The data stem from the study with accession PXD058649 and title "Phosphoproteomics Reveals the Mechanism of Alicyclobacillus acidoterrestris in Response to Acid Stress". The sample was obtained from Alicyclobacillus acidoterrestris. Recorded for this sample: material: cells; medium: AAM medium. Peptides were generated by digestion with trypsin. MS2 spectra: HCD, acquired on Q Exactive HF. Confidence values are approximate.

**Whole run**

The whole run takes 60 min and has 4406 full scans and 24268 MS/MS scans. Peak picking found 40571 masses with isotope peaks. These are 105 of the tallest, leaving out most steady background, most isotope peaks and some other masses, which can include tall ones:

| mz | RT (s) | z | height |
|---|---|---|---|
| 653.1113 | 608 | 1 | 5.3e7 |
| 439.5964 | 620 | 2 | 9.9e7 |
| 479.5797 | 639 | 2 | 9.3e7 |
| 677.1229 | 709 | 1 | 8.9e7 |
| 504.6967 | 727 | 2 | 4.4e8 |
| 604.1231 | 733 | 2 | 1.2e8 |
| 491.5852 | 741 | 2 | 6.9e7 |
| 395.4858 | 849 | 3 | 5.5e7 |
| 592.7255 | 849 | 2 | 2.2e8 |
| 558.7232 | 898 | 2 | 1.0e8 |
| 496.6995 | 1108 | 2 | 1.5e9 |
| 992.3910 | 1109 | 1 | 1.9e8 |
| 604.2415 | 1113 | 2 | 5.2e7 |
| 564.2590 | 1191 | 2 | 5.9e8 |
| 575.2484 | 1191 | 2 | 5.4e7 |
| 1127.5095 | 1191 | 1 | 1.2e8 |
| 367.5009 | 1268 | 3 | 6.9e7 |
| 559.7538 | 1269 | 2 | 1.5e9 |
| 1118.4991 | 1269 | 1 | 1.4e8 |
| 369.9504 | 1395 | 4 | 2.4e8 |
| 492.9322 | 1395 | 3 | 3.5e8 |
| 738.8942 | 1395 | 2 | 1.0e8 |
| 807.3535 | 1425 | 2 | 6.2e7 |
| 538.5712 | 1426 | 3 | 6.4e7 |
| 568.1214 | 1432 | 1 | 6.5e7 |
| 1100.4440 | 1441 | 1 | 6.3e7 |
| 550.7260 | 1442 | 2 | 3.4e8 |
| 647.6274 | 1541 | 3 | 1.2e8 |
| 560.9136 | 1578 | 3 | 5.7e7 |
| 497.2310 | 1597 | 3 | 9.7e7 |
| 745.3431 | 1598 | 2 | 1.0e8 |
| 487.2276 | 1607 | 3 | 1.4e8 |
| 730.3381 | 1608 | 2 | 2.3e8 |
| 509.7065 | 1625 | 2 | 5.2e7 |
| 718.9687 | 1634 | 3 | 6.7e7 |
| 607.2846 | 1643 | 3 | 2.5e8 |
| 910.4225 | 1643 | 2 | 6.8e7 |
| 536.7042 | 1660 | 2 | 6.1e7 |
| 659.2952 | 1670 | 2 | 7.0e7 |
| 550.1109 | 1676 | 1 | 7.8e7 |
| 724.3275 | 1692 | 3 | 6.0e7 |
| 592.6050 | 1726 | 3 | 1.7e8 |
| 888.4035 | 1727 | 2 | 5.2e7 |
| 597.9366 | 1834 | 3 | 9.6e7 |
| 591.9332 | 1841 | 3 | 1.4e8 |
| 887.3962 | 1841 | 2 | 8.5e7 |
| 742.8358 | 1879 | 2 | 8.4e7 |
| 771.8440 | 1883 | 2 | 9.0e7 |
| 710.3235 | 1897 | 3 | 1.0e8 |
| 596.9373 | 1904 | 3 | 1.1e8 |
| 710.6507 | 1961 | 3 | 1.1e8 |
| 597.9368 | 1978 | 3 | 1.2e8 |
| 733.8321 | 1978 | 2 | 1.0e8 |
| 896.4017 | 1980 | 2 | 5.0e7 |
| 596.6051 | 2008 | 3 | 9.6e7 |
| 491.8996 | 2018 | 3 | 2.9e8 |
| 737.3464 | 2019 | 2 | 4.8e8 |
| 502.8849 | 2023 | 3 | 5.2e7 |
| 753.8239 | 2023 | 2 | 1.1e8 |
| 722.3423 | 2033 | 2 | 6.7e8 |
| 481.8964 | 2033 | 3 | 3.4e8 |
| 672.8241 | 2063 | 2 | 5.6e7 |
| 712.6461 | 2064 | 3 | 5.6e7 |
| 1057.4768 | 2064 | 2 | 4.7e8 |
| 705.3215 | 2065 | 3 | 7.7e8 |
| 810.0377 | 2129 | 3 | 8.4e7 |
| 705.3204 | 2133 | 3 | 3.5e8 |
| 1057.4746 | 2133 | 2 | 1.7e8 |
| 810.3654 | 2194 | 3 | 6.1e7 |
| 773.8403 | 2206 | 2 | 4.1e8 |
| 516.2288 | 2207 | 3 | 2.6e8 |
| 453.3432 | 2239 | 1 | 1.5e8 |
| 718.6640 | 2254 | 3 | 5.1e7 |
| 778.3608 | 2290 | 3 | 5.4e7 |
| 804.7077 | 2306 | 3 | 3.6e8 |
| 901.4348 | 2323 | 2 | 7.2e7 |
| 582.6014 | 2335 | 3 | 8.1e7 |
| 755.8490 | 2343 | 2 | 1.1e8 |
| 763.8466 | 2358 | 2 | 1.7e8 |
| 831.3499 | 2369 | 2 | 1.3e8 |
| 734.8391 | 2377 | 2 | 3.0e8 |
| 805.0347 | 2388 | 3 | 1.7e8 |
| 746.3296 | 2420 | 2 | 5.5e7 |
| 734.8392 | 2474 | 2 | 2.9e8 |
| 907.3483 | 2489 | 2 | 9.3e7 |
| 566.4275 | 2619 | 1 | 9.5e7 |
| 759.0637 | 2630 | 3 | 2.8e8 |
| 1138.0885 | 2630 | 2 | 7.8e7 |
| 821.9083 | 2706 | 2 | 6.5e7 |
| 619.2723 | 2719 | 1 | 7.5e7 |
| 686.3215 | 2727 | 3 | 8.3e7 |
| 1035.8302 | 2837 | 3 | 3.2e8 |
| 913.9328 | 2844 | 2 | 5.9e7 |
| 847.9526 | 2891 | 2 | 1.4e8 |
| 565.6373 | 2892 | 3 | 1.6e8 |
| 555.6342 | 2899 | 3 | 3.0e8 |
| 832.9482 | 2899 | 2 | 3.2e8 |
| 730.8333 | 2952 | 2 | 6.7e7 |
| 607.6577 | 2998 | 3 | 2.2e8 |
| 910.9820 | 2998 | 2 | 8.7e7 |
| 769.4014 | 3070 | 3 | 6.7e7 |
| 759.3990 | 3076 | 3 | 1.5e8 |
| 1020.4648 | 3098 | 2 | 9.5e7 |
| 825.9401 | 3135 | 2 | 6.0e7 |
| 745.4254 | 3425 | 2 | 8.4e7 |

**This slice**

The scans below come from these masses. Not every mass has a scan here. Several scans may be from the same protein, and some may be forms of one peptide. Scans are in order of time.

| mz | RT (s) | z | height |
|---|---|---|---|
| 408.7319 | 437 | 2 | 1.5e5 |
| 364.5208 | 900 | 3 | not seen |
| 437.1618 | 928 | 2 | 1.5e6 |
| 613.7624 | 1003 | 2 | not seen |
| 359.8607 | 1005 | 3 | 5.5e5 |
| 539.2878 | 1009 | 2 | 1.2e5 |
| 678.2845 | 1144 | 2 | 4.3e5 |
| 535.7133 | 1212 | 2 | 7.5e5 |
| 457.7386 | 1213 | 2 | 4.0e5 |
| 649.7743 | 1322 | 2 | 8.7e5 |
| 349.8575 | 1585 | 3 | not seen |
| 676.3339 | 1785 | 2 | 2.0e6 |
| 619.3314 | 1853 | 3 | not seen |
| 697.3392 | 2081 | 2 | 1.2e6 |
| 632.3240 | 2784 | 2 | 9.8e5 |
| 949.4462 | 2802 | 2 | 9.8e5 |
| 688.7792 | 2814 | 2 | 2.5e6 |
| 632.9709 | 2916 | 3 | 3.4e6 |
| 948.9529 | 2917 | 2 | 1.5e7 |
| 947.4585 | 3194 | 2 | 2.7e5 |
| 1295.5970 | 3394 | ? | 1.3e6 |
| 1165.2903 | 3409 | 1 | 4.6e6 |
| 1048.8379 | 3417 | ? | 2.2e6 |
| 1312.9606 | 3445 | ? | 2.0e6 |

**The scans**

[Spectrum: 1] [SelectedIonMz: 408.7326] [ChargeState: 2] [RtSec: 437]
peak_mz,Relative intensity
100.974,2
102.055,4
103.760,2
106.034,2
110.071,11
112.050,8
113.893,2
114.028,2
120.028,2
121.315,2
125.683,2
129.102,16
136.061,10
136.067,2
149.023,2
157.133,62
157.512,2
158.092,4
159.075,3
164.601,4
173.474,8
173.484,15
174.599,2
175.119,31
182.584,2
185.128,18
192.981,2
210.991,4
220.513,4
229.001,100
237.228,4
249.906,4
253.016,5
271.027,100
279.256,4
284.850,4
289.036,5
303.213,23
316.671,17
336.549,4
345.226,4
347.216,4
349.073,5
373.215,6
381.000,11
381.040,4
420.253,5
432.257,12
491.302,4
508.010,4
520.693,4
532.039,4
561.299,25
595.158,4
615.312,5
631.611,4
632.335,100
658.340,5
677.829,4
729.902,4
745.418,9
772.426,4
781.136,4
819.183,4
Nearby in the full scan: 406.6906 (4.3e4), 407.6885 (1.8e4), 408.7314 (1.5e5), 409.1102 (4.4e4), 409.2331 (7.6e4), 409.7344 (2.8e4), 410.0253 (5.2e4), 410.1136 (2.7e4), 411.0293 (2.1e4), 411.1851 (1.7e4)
Annotated peaks:
  632.335 y5
  157.133 a2
  175.119 y1
  561.299 y4
  303.213 y2
  185.128 b2
  316.671 y5²⁺
  432.257 y3
  745.418 y6
  373.215 y6²⁺
  615.312 y5-NH3
  158.092 y1-NH3
  102.055 imm(E)
Top hit: ALAEEKR 99%

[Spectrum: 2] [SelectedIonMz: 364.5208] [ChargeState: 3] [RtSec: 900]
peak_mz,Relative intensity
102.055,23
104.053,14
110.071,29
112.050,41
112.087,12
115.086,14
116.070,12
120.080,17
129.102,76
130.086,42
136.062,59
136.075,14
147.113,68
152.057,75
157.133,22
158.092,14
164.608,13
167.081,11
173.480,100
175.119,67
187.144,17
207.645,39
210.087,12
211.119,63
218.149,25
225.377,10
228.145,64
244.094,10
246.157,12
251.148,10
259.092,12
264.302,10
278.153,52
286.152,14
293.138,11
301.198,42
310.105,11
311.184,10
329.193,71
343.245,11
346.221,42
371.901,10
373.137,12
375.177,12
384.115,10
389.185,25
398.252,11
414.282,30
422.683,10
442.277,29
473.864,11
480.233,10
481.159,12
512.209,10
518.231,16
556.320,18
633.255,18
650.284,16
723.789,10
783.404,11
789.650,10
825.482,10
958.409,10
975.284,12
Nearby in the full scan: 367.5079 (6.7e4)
Annotated peaks:
  129.102 y1-H2O
  329.193 b3
  147.113 y1
  228.145 b2
  211.119 b2-NH3
  278.153 y2
  130.086 y1-NH3
  301.198 a3
  414.282 a4
  442.277 b4
  389.185 y3-H2O
  102.055 imm(E)
  556.320 b5
  633.255 y5-NH3
  518.231 y4-H2O
  650.284 y5
  104.053 imm(M)
  373.137 int(NEE)
  112.087 imm(R-NH3)
  311.184 b3-H2O
Top hit: ARTINEEMK 99%

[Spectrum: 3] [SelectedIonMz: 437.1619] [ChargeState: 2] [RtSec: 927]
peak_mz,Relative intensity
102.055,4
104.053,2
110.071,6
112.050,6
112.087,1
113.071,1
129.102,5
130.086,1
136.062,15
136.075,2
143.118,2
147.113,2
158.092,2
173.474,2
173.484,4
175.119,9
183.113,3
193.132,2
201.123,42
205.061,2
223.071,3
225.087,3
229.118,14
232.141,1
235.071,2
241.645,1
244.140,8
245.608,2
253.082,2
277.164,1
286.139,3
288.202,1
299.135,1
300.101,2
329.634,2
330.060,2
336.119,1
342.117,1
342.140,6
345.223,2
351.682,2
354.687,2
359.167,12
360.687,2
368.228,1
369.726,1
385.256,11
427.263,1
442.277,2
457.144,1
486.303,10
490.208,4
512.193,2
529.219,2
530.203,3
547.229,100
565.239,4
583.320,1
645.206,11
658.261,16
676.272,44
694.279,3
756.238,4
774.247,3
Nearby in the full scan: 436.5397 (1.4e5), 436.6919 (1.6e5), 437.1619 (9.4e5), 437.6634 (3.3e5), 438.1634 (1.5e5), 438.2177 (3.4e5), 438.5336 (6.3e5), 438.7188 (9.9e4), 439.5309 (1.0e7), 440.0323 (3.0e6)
Annotated peaks:
  547.229 y5-H3PO4
  676.272 y6-H3PO4
  201.123 a2
  229.118 b2
  359.167 y3-H3PO4
  645.206 y5
  175.119 y1
  244.140 y2-H3PO4
  490.208 y4-H3PO4
  756.238 y6-H2O
  102.055 imm(E)
  774.247 y6
  286.139 b3
  245.608 y4-H3PO4²⁺
  158.092 y1-NH3
  104.053 imm(M)
  342.117 y2
  112.087 imm(R-NH3)
  457.144 y3
Top hit: VEGMDS[Phospho]R 99%

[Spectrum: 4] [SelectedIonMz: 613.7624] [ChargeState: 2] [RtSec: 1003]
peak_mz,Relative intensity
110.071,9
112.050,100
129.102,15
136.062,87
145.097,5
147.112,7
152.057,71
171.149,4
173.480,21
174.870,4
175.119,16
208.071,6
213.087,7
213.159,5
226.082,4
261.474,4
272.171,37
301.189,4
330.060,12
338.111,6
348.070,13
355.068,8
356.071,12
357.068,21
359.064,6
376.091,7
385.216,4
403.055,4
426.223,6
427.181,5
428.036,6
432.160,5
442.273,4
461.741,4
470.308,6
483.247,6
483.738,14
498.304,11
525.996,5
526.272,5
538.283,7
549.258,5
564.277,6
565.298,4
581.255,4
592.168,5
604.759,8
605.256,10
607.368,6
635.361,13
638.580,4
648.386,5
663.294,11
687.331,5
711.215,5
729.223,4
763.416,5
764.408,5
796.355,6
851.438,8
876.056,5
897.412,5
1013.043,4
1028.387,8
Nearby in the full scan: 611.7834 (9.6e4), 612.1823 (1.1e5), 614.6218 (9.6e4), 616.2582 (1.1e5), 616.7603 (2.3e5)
Annotated peaks:
  635.361 b5
  498.304 b4
  605.256 precursor-NH3²⁺
  110.071 imm(H)
  851.438 b7
  604.759 precursor-H2O²⁺
  376.091 y2
  483.247 b8²⁺
  359.064 y2-NH3
  470.308 a4
  426.223 b7²⁺
  607.368 a5
  592.168 y4
  711.215 y5-H2O
  385.216 b3
  729.223 y5
Top hit: REVIHTDNY[Phospho] 65%

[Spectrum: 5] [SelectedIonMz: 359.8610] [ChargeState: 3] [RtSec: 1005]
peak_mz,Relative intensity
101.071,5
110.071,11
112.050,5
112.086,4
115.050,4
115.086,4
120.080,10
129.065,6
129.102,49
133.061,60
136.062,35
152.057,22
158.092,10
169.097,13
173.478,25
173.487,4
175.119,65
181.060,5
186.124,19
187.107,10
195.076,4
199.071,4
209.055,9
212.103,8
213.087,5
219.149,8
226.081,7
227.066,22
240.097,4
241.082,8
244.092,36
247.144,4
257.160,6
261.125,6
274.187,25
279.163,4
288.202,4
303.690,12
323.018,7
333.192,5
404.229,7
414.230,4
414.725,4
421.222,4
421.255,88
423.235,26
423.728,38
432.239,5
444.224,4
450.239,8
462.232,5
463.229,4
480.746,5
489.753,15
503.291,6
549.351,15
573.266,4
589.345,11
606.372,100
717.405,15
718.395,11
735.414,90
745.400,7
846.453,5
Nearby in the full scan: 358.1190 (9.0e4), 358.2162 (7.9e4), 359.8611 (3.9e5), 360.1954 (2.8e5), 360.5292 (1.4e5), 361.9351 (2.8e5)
Annotated peaks:
  606.372 y5
  735.414 y6
  421.255 y3
  175.119 y1
  423.728 y7-NH3²⁺
  244.092 int(DQ)
  423.235 y7-H2O²⁺
  274.187 y2
  186.124 int(GK)
  489.753 y8²⁺
  717.405 y6-H2O
  549.351 y4
  303.690 y5²⁺
  589.345 y5-NH3
  158.092 y1-NH3
  187.107 a2
  120.080 imm(F)
  219.149 int(FV-CO)
  404.229 y3-NH3
  257.160 y2-NH3
  462.232 int(EGKF)
  480.746 y8-H2O²⁺
  101.071 imm(Q)
  846.453 y7-NH3
  333.192 int(GKF)
  432.239 y7²⁺
  247.144 int(FV)
  112.086 imm(R-NH3)
Top hit: VDQEGKFVR 99%

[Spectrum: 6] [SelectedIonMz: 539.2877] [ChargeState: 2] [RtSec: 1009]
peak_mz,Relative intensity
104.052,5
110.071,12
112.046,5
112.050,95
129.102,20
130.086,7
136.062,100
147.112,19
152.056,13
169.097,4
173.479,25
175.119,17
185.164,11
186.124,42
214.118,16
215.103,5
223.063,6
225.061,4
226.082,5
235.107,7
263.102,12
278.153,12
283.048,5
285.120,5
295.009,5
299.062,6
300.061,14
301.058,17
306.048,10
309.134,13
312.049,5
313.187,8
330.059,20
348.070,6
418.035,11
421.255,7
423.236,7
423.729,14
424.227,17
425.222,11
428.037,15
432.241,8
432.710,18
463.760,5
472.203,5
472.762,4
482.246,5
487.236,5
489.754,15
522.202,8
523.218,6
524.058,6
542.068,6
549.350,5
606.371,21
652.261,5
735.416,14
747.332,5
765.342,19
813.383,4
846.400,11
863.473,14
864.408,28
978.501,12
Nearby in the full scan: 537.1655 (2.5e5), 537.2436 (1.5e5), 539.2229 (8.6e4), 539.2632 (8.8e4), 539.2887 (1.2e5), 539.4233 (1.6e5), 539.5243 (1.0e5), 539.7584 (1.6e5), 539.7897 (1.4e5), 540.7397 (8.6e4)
Same neutral mass as scan 5, at another charge and at about the same time. The peaks in common include that scan's y1, y3, y4, y5, y6, y7²⁺ and y8²⁺.
Annotated peaks:
  606.371 y5
  175.119 y1
  489.754 y8²⁺
  423.729 y7-NH3²⁺
  735.416 y6
  863.473 y7
  978.501 y8
  432.241 y7²⁺
  421.255 y3
  423.236 y7-H2O²⁺
  549.350 y4
  215.103 b2
  472.203 b4
Top hit: VDQEGKFVR 99%

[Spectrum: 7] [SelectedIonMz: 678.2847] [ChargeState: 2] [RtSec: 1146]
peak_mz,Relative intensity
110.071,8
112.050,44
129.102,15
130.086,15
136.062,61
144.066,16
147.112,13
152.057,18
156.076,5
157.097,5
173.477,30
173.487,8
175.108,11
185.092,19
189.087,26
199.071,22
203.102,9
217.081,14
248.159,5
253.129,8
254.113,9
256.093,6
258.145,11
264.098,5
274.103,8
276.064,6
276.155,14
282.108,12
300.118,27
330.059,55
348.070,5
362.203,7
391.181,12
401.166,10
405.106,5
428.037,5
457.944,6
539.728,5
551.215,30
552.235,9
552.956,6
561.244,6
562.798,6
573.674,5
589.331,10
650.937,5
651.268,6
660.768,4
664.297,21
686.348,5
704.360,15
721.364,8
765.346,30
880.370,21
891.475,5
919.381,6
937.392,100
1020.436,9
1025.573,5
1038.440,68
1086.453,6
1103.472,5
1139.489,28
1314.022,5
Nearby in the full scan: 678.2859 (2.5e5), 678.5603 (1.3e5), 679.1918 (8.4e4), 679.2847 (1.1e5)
Annotated peaks:
  937.392 y8
  1038.440 y9
  551.215 y4
  765.346 y6
  1139.489 y10
  300.118 b3-H2O
  189.087 a2
  199.071 b2-H2O
  664.297 y5
  880.370 y7
  185.092 int(TT-H2O)
  129.102 y1-H2O
  130.086 y1-NH3
  276.155 y2
  217.081 b2
  147.112 y1
  391.181 y3
  175.108 int(TT-CO)
  258.145 y2-H2O
  401.166 b4-H2O
  203.102 int(TT)
  1020.436 y9-H2O
  274.103 int(TGD)
  919.381 y8-H2O
  276.064 int(C[Carbamidomethyl]D)
  256.093 int(TGD-H2O)
  561.244 y10-H2O²⁺
  405.106 int(C[Carbamidomethyl]DE)
Top hit: DTTTGDTLC[Carbamidomethyl]DEK 99%

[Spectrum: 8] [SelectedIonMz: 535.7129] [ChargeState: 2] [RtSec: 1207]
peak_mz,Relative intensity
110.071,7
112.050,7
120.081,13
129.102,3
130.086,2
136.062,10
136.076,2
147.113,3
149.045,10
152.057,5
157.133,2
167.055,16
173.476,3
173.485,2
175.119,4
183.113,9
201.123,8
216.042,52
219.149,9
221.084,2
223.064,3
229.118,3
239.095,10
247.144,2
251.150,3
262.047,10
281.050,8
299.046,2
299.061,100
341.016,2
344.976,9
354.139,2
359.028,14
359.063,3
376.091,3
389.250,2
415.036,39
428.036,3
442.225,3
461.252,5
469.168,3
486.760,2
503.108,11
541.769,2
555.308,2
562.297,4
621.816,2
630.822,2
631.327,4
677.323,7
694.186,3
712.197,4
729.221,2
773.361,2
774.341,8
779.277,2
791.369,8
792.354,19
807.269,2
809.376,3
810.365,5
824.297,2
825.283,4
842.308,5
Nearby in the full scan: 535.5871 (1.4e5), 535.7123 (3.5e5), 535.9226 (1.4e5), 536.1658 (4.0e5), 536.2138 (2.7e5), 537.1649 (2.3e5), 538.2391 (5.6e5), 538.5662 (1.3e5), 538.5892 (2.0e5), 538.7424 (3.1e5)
Annotated peaks:
  216.042 imm(Y(ph))
  792.354 b7-NH3
  262.047 y1
  791.369 b7-H2O
  201.123 a2
  110.071 imm(H)
  677.323 b6-H2O
  461.252 b4-H2O
  842.308 y6
  825.283 y6-NH3
  712.197 y5-NH3
  562.297 b5-H2O
  229.118 b2
  376.091 y2
  359.063 y2-NH3
  809.376 b7
  729.221 y5
  824.297 y6-H2O
  136.076 imm(Y)
Top hit: EVIHTDNY[Phospho] 98%

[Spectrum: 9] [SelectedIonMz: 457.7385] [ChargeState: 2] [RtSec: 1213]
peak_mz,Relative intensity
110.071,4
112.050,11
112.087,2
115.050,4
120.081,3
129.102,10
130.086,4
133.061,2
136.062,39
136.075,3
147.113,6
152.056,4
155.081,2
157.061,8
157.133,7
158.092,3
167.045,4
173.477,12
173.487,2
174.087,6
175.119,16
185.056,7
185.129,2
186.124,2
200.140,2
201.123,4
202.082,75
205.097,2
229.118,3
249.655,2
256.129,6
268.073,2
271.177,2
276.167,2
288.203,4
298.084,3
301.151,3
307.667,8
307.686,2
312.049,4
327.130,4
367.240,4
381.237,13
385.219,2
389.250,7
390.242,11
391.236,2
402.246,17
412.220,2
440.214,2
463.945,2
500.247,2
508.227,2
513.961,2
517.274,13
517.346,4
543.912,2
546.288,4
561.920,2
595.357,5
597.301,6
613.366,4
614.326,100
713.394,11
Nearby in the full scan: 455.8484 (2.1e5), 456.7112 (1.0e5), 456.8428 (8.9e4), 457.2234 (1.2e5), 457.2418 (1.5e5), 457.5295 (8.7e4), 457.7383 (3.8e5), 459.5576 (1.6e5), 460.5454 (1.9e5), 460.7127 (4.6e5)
Annotated peaks:
  614.326 y5
  202.082 b2
  402.246 y3
  175.119 y1
  517.274 y4
  713.394 y6
  307.667 y5²⁺
  185.056 b2-NH3
  174.087 a2
  597.301 y5-NH3
  327.130 int(PDN)
  288.203 y2
  301.151 b3
  158.092 y1-NH3
  385.219 y3-NH3
  112.087 imm(R-NH3)
  440.214 int(PDNL)
  500.247 y4-NH3
  271.177 y2-NH3
Top hit: SNVPDNLR 99%

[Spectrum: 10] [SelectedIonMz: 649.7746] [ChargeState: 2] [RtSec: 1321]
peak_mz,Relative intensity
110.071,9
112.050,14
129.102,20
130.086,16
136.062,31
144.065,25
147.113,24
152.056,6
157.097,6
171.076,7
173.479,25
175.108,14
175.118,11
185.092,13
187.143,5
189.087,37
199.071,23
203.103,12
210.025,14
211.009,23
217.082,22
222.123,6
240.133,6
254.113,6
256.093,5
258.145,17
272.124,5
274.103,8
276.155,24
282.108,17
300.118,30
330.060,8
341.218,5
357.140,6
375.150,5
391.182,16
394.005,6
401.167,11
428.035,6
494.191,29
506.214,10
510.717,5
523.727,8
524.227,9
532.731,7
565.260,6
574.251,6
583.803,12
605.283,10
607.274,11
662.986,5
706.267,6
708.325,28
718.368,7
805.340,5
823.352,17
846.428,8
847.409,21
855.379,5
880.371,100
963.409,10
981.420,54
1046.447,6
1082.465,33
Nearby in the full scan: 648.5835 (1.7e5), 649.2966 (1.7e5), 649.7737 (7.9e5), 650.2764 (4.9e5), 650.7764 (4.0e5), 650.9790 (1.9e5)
Relative to scan 7, this peptide measures about 57.02 Da lighter. Recurring here: that scan's b2, y1, y2 and y3. Shifted by that mass: scan 7's y4 to 494.191, y5 to 607.274, y6 to 708.325, y7 to 823.352, y8 to 880.371.
Annotated peaks:
  880.371 y8
  981.420 y9
  189.087 a2
  1082.465 y10
  300.118 b3-H2O
  494.191 y4
  708.325 y6
  147.113 y1
  276.155 y2
  199.071 b2-H2O
  217.082 b2
  129.102 y1-H2O
  258.145 y2-H2O
  823.352 y7
  130.086 y1-NH3
  391.182 y3
  175.108 int(TT-CO)
  185.092 int(TT-H2O)
  203.103 int(TT)
  401.167 b4-H2O
  607.274 y5
  963.409 y9-H2O
  274.103 int(TGD)
  532.731 y10-H2O²⁺
  805.340 y7-H2O
  256.093 int(TGD-H2O)
  375.150 int(TTGD)
Top hit: DTTTGDTLCDEK 99%

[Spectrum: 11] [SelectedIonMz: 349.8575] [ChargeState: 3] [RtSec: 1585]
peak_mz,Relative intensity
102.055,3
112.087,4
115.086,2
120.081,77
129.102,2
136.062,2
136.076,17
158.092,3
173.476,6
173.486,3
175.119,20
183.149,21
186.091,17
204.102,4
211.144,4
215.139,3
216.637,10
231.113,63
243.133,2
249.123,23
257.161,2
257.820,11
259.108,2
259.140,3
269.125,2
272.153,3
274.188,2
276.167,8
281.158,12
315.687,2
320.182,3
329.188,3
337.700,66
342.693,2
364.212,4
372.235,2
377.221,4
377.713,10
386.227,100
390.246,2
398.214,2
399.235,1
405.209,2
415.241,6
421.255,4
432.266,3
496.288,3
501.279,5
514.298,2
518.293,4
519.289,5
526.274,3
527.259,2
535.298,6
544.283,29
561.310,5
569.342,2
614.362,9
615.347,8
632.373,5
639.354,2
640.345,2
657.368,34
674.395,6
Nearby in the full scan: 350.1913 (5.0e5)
Annotated peaks:
  386.227 y6²⁺
  120.081 imm(F)
  337.700 y5²⁺
  657.368 y5-NH3
  544.283 y4-NH3
  249.123 a2
  183.149 int(PL-CO)
  175.119 y1
  281.158 y4²⁺
  257.820 y6³⁺
  216.637 y3²⁺
  377.713 y6-NH3²⁺
  276.167 y2
  674.395 y5
  415.241 y3-NH3
  561.310 y4
  211.144 int(PL)
  112.087 imm(R-NH3)
  377.221 y6-H2O²⁺
  272.153 y4-H2O²⁺
  158.092 y1-NH3
  102.055 a1
  215.139 int(LE-CO)
  329.188 y5-NH3²⁺
  259.140 y2-NH3
  432.266 y3
  496.288 int(PLER)
  243.133 int(LE)
  259.108 b2-H2O
  399.235 int(LER)
Top hit: EFPLERTR 99%

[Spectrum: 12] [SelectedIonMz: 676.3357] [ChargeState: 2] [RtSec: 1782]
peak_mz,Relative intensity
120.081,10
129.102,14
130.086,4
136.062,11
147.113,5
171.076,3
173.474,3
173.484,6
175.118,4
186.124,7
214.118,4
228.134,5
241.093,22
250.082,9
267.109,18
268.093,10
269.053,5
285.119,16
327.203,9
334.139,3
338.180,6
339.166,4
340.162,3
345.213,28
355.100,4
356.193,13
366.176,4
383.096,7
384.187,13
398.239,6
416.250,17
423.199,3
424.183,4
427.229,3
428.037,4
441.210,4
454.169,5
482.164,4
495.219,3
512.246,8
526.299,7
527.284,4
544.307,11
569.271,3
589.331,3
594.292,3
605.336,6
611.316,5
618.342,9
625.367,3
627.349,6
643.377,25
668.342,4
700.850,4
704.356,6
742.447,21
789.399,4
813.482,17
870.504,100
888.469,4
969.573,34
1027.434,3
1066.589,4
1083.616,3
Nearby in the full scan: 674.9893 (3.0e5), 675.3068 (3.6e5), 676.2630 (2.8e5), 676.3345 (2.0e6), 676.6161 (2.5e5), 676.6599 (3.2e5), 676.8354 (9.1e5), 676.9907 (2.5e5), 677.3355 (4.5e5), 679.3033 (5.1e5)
Annotated peaks:
  870.504 y9
  969.573 y10
  345.213 y3
  643.377 y6
  742.447 y7
  813.482 y8
  416.250 y4
  285.119 b3-H3PO4
  129.102 y1-H2O
  384.187 b4-H3PO4
  544.307 y5
  327.203 y3-H2O
  512.246 b6-H3PO4
  383.096 b3
  526.299 y5-H2O
  186.124 int(NV-CO)
  627.349 precursor-H3PO4²⁺
  398.239 y4-H2O
  228.134 int(VQ)
  147.113 y1
  269.053 b2
  454.169 a4
  611.316 b7-H3PO4
  441.210 b5-H3PO4
  355.100 a3
  527.284 y5-NH3
  214.118 int(NV)
  1066.589 y11-NH3
  482.164 b4
  130.086 y1-NH3
  1083.616 y11
  171.076 b2-H3PO4
  625.367 y6-H2O
Top hit: ST[Phospho]NVGAVVQAPTK 65%; S[Phospho]TNVGAVVQAPTK 35%

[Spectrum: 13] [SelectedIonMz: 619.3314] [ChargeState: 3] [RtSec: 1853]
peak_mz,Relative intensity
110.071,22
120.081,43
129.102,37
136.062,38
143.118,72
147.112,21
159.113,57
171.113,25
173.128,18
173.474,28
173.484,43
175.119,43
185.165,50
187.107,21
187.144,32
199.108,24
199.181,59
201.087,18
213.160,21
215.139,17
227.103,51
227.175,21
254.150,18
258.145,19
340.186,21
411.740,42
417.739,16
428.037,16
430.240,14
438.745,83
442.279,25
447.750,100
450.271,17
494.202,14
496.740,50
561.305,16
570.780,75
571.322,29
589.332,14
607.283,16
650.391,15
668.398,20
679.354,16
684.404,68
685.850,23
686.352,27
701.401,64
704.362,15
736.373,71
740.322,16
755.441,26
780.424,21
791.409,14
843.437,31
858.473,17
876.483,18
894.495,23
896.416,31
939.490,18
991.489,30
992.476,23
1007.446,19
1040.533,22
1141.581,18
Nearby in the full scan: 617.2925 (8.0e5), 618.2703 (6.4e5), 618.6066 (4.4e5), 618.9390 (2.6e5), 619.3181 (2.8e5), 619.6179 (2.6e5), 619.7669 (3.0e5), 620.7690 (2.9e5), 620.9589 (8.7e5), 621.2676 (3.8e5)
Annotated peaks:
  143.118 a2
  736.373 y13²⁺
  175.119 y1
  843.437 y15²⁺
  686.352 y12²⁺ 13C
  171.113 b2
  685.850 y12²⁺
  110.071 imm(H)
  1040.533 y8
  1141.581 y9
  939.490 y7
  254.150 b3-H2O
Top hit: GITITSAATTAQWKNHR 90%

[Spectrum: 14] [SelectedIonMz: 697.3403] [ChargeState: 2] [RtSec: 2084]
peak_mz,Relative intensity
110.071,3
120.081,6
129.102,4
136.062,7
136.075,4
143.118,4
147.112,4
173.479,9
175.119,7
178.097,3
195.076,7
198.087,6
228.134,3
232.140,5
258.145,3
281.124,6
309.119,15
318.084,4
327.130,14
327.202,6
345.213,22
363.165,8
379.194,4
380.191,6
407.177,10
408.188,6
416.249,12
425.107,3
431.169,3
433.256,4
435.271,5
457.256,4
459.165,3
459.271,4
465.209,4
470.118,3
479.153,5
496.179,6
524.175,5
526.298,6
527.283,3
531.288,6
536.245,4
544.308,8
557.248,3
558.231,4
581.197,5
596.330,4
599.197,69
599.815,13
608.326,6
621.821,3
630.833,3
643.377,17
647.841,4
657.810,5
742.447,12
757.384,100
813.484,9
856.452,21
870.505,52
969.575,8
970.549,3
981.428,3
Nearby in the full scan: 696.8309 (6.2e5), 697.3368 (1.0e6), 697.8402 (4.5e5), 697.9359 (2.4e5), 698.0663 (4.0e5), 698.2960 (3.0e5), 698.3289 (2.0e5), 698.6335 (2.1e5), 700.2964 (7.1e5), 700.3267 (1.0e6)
Annotated peaks:
  870.505 y9
  345.213 y3
  643.377 y6
  327.130 b3-H3PO4
  416.249 y4
  742.447 y7
  813.484 y8
  544.308 y5
  969.575 y10
  327.202 y3-H2O
  496.179 a4
  526.298 y5-H2O
  581.197 b5
  524.175 b4
  129.102 y1-H2O
  147.112 y1
  527.283 y5-NH3
  425.107 b3
  228.134 int(VGA)
Top hit: [Acetyl]-ST[Phospho]NVGAVVQAPTK 70%; [Acetyl]-S[Phospho]TNVGAVVQAPTK 25%

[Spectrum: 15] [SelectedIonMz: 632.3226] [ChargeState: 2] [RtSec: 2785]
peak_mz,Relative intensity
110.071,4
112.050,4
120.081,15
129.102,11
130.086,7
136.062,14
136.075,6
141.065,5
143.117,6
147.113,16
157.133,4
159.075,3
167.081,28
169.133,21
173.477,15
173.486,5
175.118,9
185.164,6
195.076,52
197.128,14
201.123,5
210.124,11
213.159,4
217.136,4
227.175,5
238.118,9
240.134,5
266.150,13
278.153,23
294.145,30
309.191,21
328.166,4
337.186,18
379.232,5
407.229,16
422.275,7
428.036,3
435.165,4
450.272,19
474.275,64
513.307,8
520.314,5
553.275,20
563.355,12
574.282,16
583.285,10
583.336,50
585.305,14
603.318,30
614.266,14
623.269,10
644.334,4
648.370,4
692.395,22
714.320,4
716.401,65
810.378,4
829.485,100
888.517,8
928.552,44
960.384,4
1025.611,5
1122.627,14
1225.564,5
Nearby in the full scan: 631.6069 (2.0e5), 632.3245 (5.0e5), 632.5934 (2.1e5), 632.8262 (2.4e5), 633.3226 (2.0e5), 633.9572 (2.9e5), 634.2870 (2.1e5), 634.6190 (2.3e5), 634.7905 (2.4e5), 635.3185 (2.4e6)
Annotated peaks:
  829.485 y7
  716.401 y6
  474.275 y4
  583.336 precursor-H3PO4²⁺
  928.552 y8
  603.318 y5
  278.153 y2
  692.395 b7-H3PO4
  169.133 int(PV-CO)
  450.272 b5-H3PO4
  337.186 b4-H3PO4
  147.113 y1
  197.128 int(PV)
  585.305 y5-H2O
  563.355 b6-H3PO4
  129.102 y1-H2O
  238.118 b3-H3PO4
  888.517 b9-H3PO4
  513.307 y9²⁺
  130.086 y1-NH3
  185.164 int(VL-CO)
  1025.611 y9
  141.065 b2-H3PO4
  227.175 int(LL)
  213.159 int(VL)
  435.165 b4
  328.166 int(PVM)
Top hit: AS[Phospho]PVLLEPVMK 99%

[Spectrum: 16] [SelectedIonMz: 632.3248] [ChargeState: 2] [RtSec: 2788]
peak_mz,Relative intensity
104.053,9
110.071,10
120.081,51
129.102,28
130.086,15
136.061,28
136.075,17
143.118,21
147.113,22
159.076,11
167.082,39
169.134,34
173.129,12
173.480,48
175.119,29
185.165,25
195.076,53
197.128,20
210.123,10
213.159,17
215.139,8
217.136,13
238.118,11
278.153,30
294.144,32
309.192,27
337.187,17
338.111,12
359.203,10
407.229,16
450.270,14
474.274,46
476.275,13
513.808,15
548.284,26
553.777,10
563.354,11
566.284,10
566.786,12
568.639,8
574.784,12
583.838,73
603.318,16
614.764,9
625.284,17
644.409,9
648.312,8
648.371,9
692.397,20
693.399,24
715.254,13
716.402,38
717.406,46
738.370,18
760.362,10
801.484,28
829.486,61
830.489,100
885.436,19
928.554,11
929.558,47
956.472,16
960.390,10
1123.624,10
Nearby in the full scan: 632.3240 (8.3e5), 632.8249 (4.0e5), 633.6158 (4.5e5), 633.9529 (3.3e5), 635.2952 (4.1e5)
Same precursor as scan 15 and at about the same time. The peaks in common include that scan's y1, y2, y4, y5, y6, y7 and y8.
Annotated peaks:
  829.486 y7
  474.274 y4
  716.402 y6
  278.153 y2
  129.102 y1-H2O
  147.113 y1
  692.397 b7-H3PO4
  337.187 b4-H3PO4
  603.318 y5
  130.086 y1-NH3
  450.270 b5-H3PO4
  238.118 b3-H3PO4
  563.354 b6-H3PO4
  928.554 y8
  104.053 imm(M)
Top hit: AS[Phospho]PVLLEPVMK 99%

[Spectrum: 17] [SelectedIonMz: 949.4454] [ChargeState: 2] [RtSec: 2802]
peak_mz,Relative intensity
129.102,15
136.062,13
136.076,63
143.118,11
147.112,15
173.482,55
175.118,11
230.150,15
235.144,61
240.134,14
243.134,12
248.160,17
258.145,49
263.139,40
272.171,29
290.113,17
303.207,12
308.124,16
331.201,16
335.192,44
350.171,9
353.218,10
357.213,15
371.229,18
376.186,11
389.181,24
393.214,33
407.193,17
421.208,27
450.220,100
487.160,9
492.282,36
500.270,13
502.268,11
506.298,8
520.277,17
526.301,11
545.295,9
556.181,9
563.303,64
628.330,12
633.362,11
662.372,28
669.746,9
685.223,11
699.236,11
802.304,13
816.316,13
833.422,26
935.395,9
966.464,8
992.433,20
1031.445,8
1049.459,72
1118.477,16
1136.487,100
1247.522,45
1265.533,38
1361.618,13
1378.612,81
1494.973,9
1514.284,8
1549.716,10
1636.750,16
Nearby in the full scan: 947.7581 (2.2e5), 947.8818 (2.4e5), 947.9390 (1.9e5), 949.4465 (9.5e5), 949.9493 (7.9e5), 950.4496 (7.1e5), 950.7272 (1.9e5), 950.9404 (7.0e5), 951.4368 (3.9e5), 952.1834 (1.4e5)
Annotated peaks:
  1136.487 y10
  450.220 y4
  1378.612 y12
  563.303 y5
  136.076 imm(Y)
  235.144 a2
  258.145 int(SGI)
  1247.522 y11-H2O
  335.192 y3
  263.139 b2
  1265.533 y11
  492.282 a5
  662.372 y6
  421.208 int(YSGI)
  389.181 b4-H2O
  371.229 int(SGIL)
  248.160 y2
  407.193 b4
  290.113 int(YSG-H2O)
  520.277 b5
  1118.477 y10-H2O
  308.124 int(YSG)
  129.102 y1-H2O
  230.150 y2-H2O
  147.112 y1
  240.134 int(SGI-H2O)
  243.134 int(LE)
  633.362 b6
  502.268 b5-H2O
  350.171 b3
  545.295 y5-H2O
Top hit: VYSGILES[Phospho]GSYVLN[Deamidated]STK 90%

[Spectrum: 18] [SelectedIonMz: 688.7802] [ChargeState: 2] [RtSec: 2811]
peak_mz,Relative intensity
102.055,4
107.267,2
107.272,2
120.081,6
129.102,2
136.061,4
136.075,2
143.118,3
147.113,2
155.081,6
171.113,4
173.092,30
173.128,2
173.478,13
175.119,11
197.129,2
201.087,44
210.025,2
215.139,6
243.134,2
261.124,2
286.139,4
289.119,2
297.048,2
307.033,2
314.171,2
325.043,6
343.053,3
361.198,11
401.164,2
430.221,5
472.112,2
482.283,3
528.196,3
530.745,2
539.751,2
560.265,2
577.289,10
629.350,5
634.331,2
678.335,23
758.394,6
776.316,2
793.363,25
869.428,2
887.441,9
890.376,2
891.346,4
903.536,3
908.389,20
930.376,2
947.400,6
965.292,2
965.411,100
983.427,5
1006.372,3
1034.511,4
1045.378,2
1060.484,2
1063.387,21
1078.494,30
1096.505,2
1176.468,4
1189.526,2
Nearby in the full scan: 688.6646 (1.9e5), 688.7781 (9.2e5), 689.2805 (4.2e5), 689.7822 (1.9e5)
Annotated peaks:
  965.411 y8-H3PO4
  201.087 b2
  173.092 a2
  1078.494 y9-H3PO4
  793.363 y6-H3PO4
  678.335 y5-H3PO4
  1063.387 y8
  908.389 y7-H3PO4
  361.198 y2
  175.119 y1
  577.289 y4-H3PO4
  120.081 imm(F)
  215.139 int(EI-CO)
  430.221 y3-H3PO4
  286.139 int(IGD)
  102.055 imm(E)
  891.346 y6
  1176.468 y9
  171.113 int(IG)
  1006.372 y7
  143.118 int(IG-CO)
  528.196 y3
  1045.378 y8-H2O
  401.164 int(IGDD)
  314.171 b3
  539.751 y9-H3PO4²⁺
  776.316 y5
  243.134 int(EI)
Top hit: AEIGDDTFS[Phospho]WR 99%

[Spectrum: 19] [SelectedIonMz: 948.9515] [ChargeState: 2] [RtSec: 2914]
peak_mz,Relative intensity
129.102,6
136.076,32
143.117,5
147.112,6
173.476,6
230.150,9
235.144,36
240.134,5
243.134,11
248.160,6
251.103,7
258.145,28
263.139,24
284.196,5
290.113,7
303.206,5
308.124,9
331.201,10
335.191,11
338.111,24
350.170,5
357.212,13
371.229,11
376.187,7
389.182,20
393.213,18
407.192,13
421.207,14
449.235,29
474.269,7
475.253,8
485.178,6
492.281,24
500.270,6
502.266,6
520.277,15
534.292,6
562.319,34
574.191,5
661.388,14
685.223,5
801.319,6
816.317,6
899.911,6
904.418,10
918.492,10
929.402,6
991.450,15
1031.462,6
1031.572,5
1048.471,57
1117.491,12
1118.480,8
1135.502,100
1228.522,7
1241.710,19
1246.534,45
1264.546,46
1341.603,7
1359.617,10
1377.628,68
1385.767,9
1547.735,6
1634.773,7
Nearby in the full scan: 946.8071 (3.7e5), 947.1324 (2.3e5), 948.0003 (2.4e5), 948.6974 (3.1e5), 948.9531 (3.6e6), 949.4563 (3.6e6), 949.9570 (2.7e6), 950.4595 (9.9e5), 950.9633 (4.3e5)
Compared with scan 17, the neutral mass is about 0.99 Da lighter. The peaks in common include that scan's b2, b3, b4, b5, y1, y2 and y3. Shifted by that mass: scan 17's y4 to 449.235, y5 to 562.319, y6 to 661.388, y10 to 1135.502, y11 to 1264.546.
Annotated peaks:
  1135.502 y10
  1377.628 y12
  1048.471 y9
  1264.546 y11
  1246.534 y11-H2O
  235.144 a2
  562.319 y5
  136.076 imm(Y)
  449.235 y4
  258.145 int(SGI)
  263.139 b2
  492.281 a5
  389.182 b4-H2O
  991.450 y8
  520.277 b5
  661.388 y6
  421.207 int(YSGI)
  407.192 b4
  1117.491 y10-H2O
  335.191 y3
  243.134 int(LE)
  371.229 int(SGIL)
  904.418 y7
  1359.617 y12-H2O
  308.124 int(YSG)
  230.150 y2-H2O
  1118.480 y10-NH3
  290.113 int(YSG-H2O)
  1634.773 y15
  251.103 int(YS)
  502.266 b5-H2O
  147.112 y1
  248.160 y2
  1547.735 y14
  129.102 y1-H2O
  350.170 b3
  240.134 int(SGI-H2O)
  284.196 int(GIL)
Top hit: VYSGILESGSY[Phospho]VLNSTK 99%

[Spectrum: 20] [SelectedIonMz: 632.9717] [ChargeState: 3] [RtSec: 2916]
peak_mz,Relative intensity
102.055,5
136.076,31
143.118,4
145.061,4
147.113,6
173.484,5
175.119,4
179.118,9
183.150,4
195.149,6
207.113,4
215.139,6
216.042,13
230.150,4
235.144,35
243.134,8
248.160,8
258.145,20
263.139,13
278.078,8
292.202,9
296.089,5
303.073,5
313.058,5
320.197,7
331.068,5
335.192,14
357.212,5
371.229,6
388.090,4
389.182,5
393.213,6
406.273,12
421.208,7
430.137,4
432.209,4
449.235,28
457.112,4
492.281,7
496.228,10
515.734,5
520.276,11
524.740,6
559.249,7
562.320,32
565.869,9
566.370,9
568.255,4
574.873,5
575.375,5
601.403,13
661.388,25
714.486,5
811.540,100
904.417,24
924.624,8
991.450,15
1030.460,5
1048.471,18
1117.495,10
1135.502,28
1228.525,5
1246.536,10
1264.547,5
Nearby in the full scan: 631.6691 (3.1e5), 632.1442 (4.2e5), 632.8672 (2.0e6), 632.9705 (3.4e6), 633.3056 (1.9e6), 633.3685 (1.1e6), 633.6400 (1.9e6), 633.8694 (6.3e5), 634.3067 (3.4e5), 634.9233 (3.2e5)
Same neutral mass as scan 19, at another charge and at about the same time. The peaks in common include that scan's y4, y5, y6, y7, y8, y9, y10 and y11.
Annotated peaks:
  235.144 a2
  562.320 y5
  136.076 imm(Y)
  449.235 y4
  1135.502 y10
  661.388 y6
  904.417 y7
  258.145 int(SGI)
  1048.471 y9
  991.450 y8
  335.192 y3
  263.139 b2
  216.042 imm(Y(ph))
  520.276 b5
  496.228 y8²⁺
  1246.536 y11-H2O
  1117.495 y10-H2O
  243.134 int(LE)
  248.160 y2
  492.281 a5
  421.208 int(YSGI)
  559.249 y10-H2O²⁺
  524.740 y9²⁺
  215.139 int(LE-CO)
  371.229 int(SGIL)
  147.113 y1
  331.068 int(SY[Phospho])
  1030.460 y9-H2O
  389.182 b4-H2O
  1264.547 y11
  515.734 y9-H2O²⁺
  313.058 int(SY[Phospho]-H2O)
  102.055 imm(E)
  303.073 int(SY[Phospho]-CO)
  432.209 y4-NH3
  568.255 y10²⁺
  430.137 int(SY[Phospho]V)
  388.090 int(GSY[Phospho])
  230.150 y2-H2O
  145.061 int(SG)
Top hit: VYSGILESGSY[Phospho]VLNSTK 99%

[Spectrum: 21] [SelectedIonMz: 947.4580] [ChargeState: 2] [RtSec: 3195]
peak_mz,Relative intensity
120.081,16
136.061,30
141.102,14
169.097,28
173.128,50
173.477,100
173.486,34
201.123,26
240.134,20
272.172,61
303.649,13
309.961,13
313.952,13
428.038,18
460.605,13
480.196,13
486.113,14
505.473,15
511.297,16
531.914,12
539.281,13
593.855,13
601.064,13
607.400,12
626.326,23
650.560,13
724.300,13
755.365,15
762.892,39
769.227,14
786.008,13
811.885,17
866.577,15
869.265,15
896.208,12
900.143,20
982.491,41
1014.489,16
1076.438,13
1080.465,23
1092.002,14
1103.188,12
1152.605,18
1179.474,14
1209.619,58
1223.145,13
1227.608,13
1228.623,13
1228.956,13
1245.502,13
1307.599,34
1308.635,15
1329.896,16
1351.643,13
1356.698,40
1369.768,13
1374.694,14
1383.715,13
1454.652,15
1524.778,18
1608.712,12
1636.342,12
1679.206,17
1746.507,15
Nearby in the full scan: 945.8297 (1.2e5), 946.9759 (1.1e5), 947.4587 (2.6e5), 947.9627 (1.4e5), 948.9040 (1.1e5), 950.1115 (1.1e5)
Annotated peaks:
  272.172 y2
  1209.619 y12-H3PO4
  173.128 a2
  982.491 y9-H3PO4
  1356.698 y13-H3PO4
  762.892 y15-H3PO4²⁺
  1307.599 y12
  169.097 int(AP)
  201.123 b2
  1080.465 y9
  626.326 b7-H2O
  240.134 int(APA)
  1524.778 b16-H3PO4
  1152.605 b12-H2O
  811.885 y15²⁺
  511.297 y5-H3PO4
  120.081 imm(F)
  755.365 y7-H3PO4
  1454.652 y13
  141.102 int(AP-CO)
  724.300 y6
Top hit: SIAPAFGGINLEDIGS[Phospho]PR 99%

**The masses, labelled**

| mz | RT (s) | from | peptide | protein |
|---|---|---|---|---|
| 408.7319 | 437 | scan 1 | ALAEEKR | fusA |
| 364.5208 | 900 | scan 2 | ARTINEEMK | NAD-dependent malic enzyme (T0CQ26) |
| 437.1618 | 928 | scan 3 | VEGMDS[Phospho]R | fusA |
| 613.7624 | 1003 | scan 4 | REVIHTDNY[Phospho] (uncertain) | NAD-dependent malic enzyme (T0CQ26), if the peptide is right |
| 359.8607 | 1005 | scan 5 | VDQEGKFVR | fusA |
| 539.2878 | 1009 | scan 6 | VDQEGKFVR | fusA |
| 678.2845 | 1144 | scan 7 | DTTTGDTLC[Carbamidomethyl]DEK | fusA |
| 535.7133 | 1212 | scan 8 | EVIHTDNY[Phospho] | NAD-dependent malic enzyme (T0CQ26) |
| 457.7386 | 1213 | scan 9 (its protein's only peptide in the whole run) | SNVPDNLR | gcvH (rests on one peptide) |
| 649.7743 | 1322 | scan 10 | DTTTGDTLCDEK | fusA |
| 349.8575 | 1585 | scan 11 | EFPLERTR | fusA |
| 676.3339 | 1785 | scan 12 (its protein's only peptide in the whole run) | ST[Phospho]NVGAVVQAPTK (site uncertain) | ABC transporter permease (T0DF21) (rests on one peptide) |
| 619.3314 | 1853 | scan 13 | GITITSAATTAQWKNHR | fusA |
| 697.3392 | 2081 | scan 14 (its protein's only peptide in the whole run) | [Acetyl]-ST[Phospho]NVGAVVQAPTK (site uncertain) | ABC transporter permease (T0DF21) (rests on one peptide) |
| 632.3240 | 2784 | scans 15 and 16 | AS[Phospho]PVLLEPVMK | fusA |
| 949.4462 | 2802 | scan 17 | VYSGILES[Phospho]GSYVLN[Deamidated]STK | fusA |
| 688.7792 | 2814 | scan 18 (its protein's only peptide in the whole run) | AEIGDDTFS[Phospho]WR | nadD (rests on one peptide) |
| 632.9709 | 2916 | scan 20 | VYSGILESGSY[Phospho]VLNSTK | fusA |
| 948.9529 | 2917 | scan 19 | VYSGILESGSY[Phospho]VLNSTK | fusA |
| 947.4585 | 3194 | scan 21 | SIAPAFGGINLEDIGS[Phospho]PR | NAD-dependent malic enzyme (T0CQ26) |
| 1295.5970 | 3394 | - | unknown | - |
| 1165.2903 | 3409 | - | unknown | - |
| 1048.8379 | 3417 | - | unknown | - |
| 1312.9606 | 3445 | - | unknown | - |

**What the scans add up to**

- Scans 1, 3, 5, 6, 7, 10, 11, 13, 15, 16, 17, 19 and 20: 8 peptides of Elongation factor G (fusA, T0BZT0). These scans cover residues 4-11, 60-76, 205-211, 328-344, 380-391, 488-496, 594-604 and 628-634 of its 691 residues.
- Scans 2, 8 and 21: 3 peptides of NAD-dependent malic enzyme (K1I37_16275, T0CQ26). These scans cover residues 199-216, 408-416 and 467-474 of its 474 residues. Scan 4 may belong here too.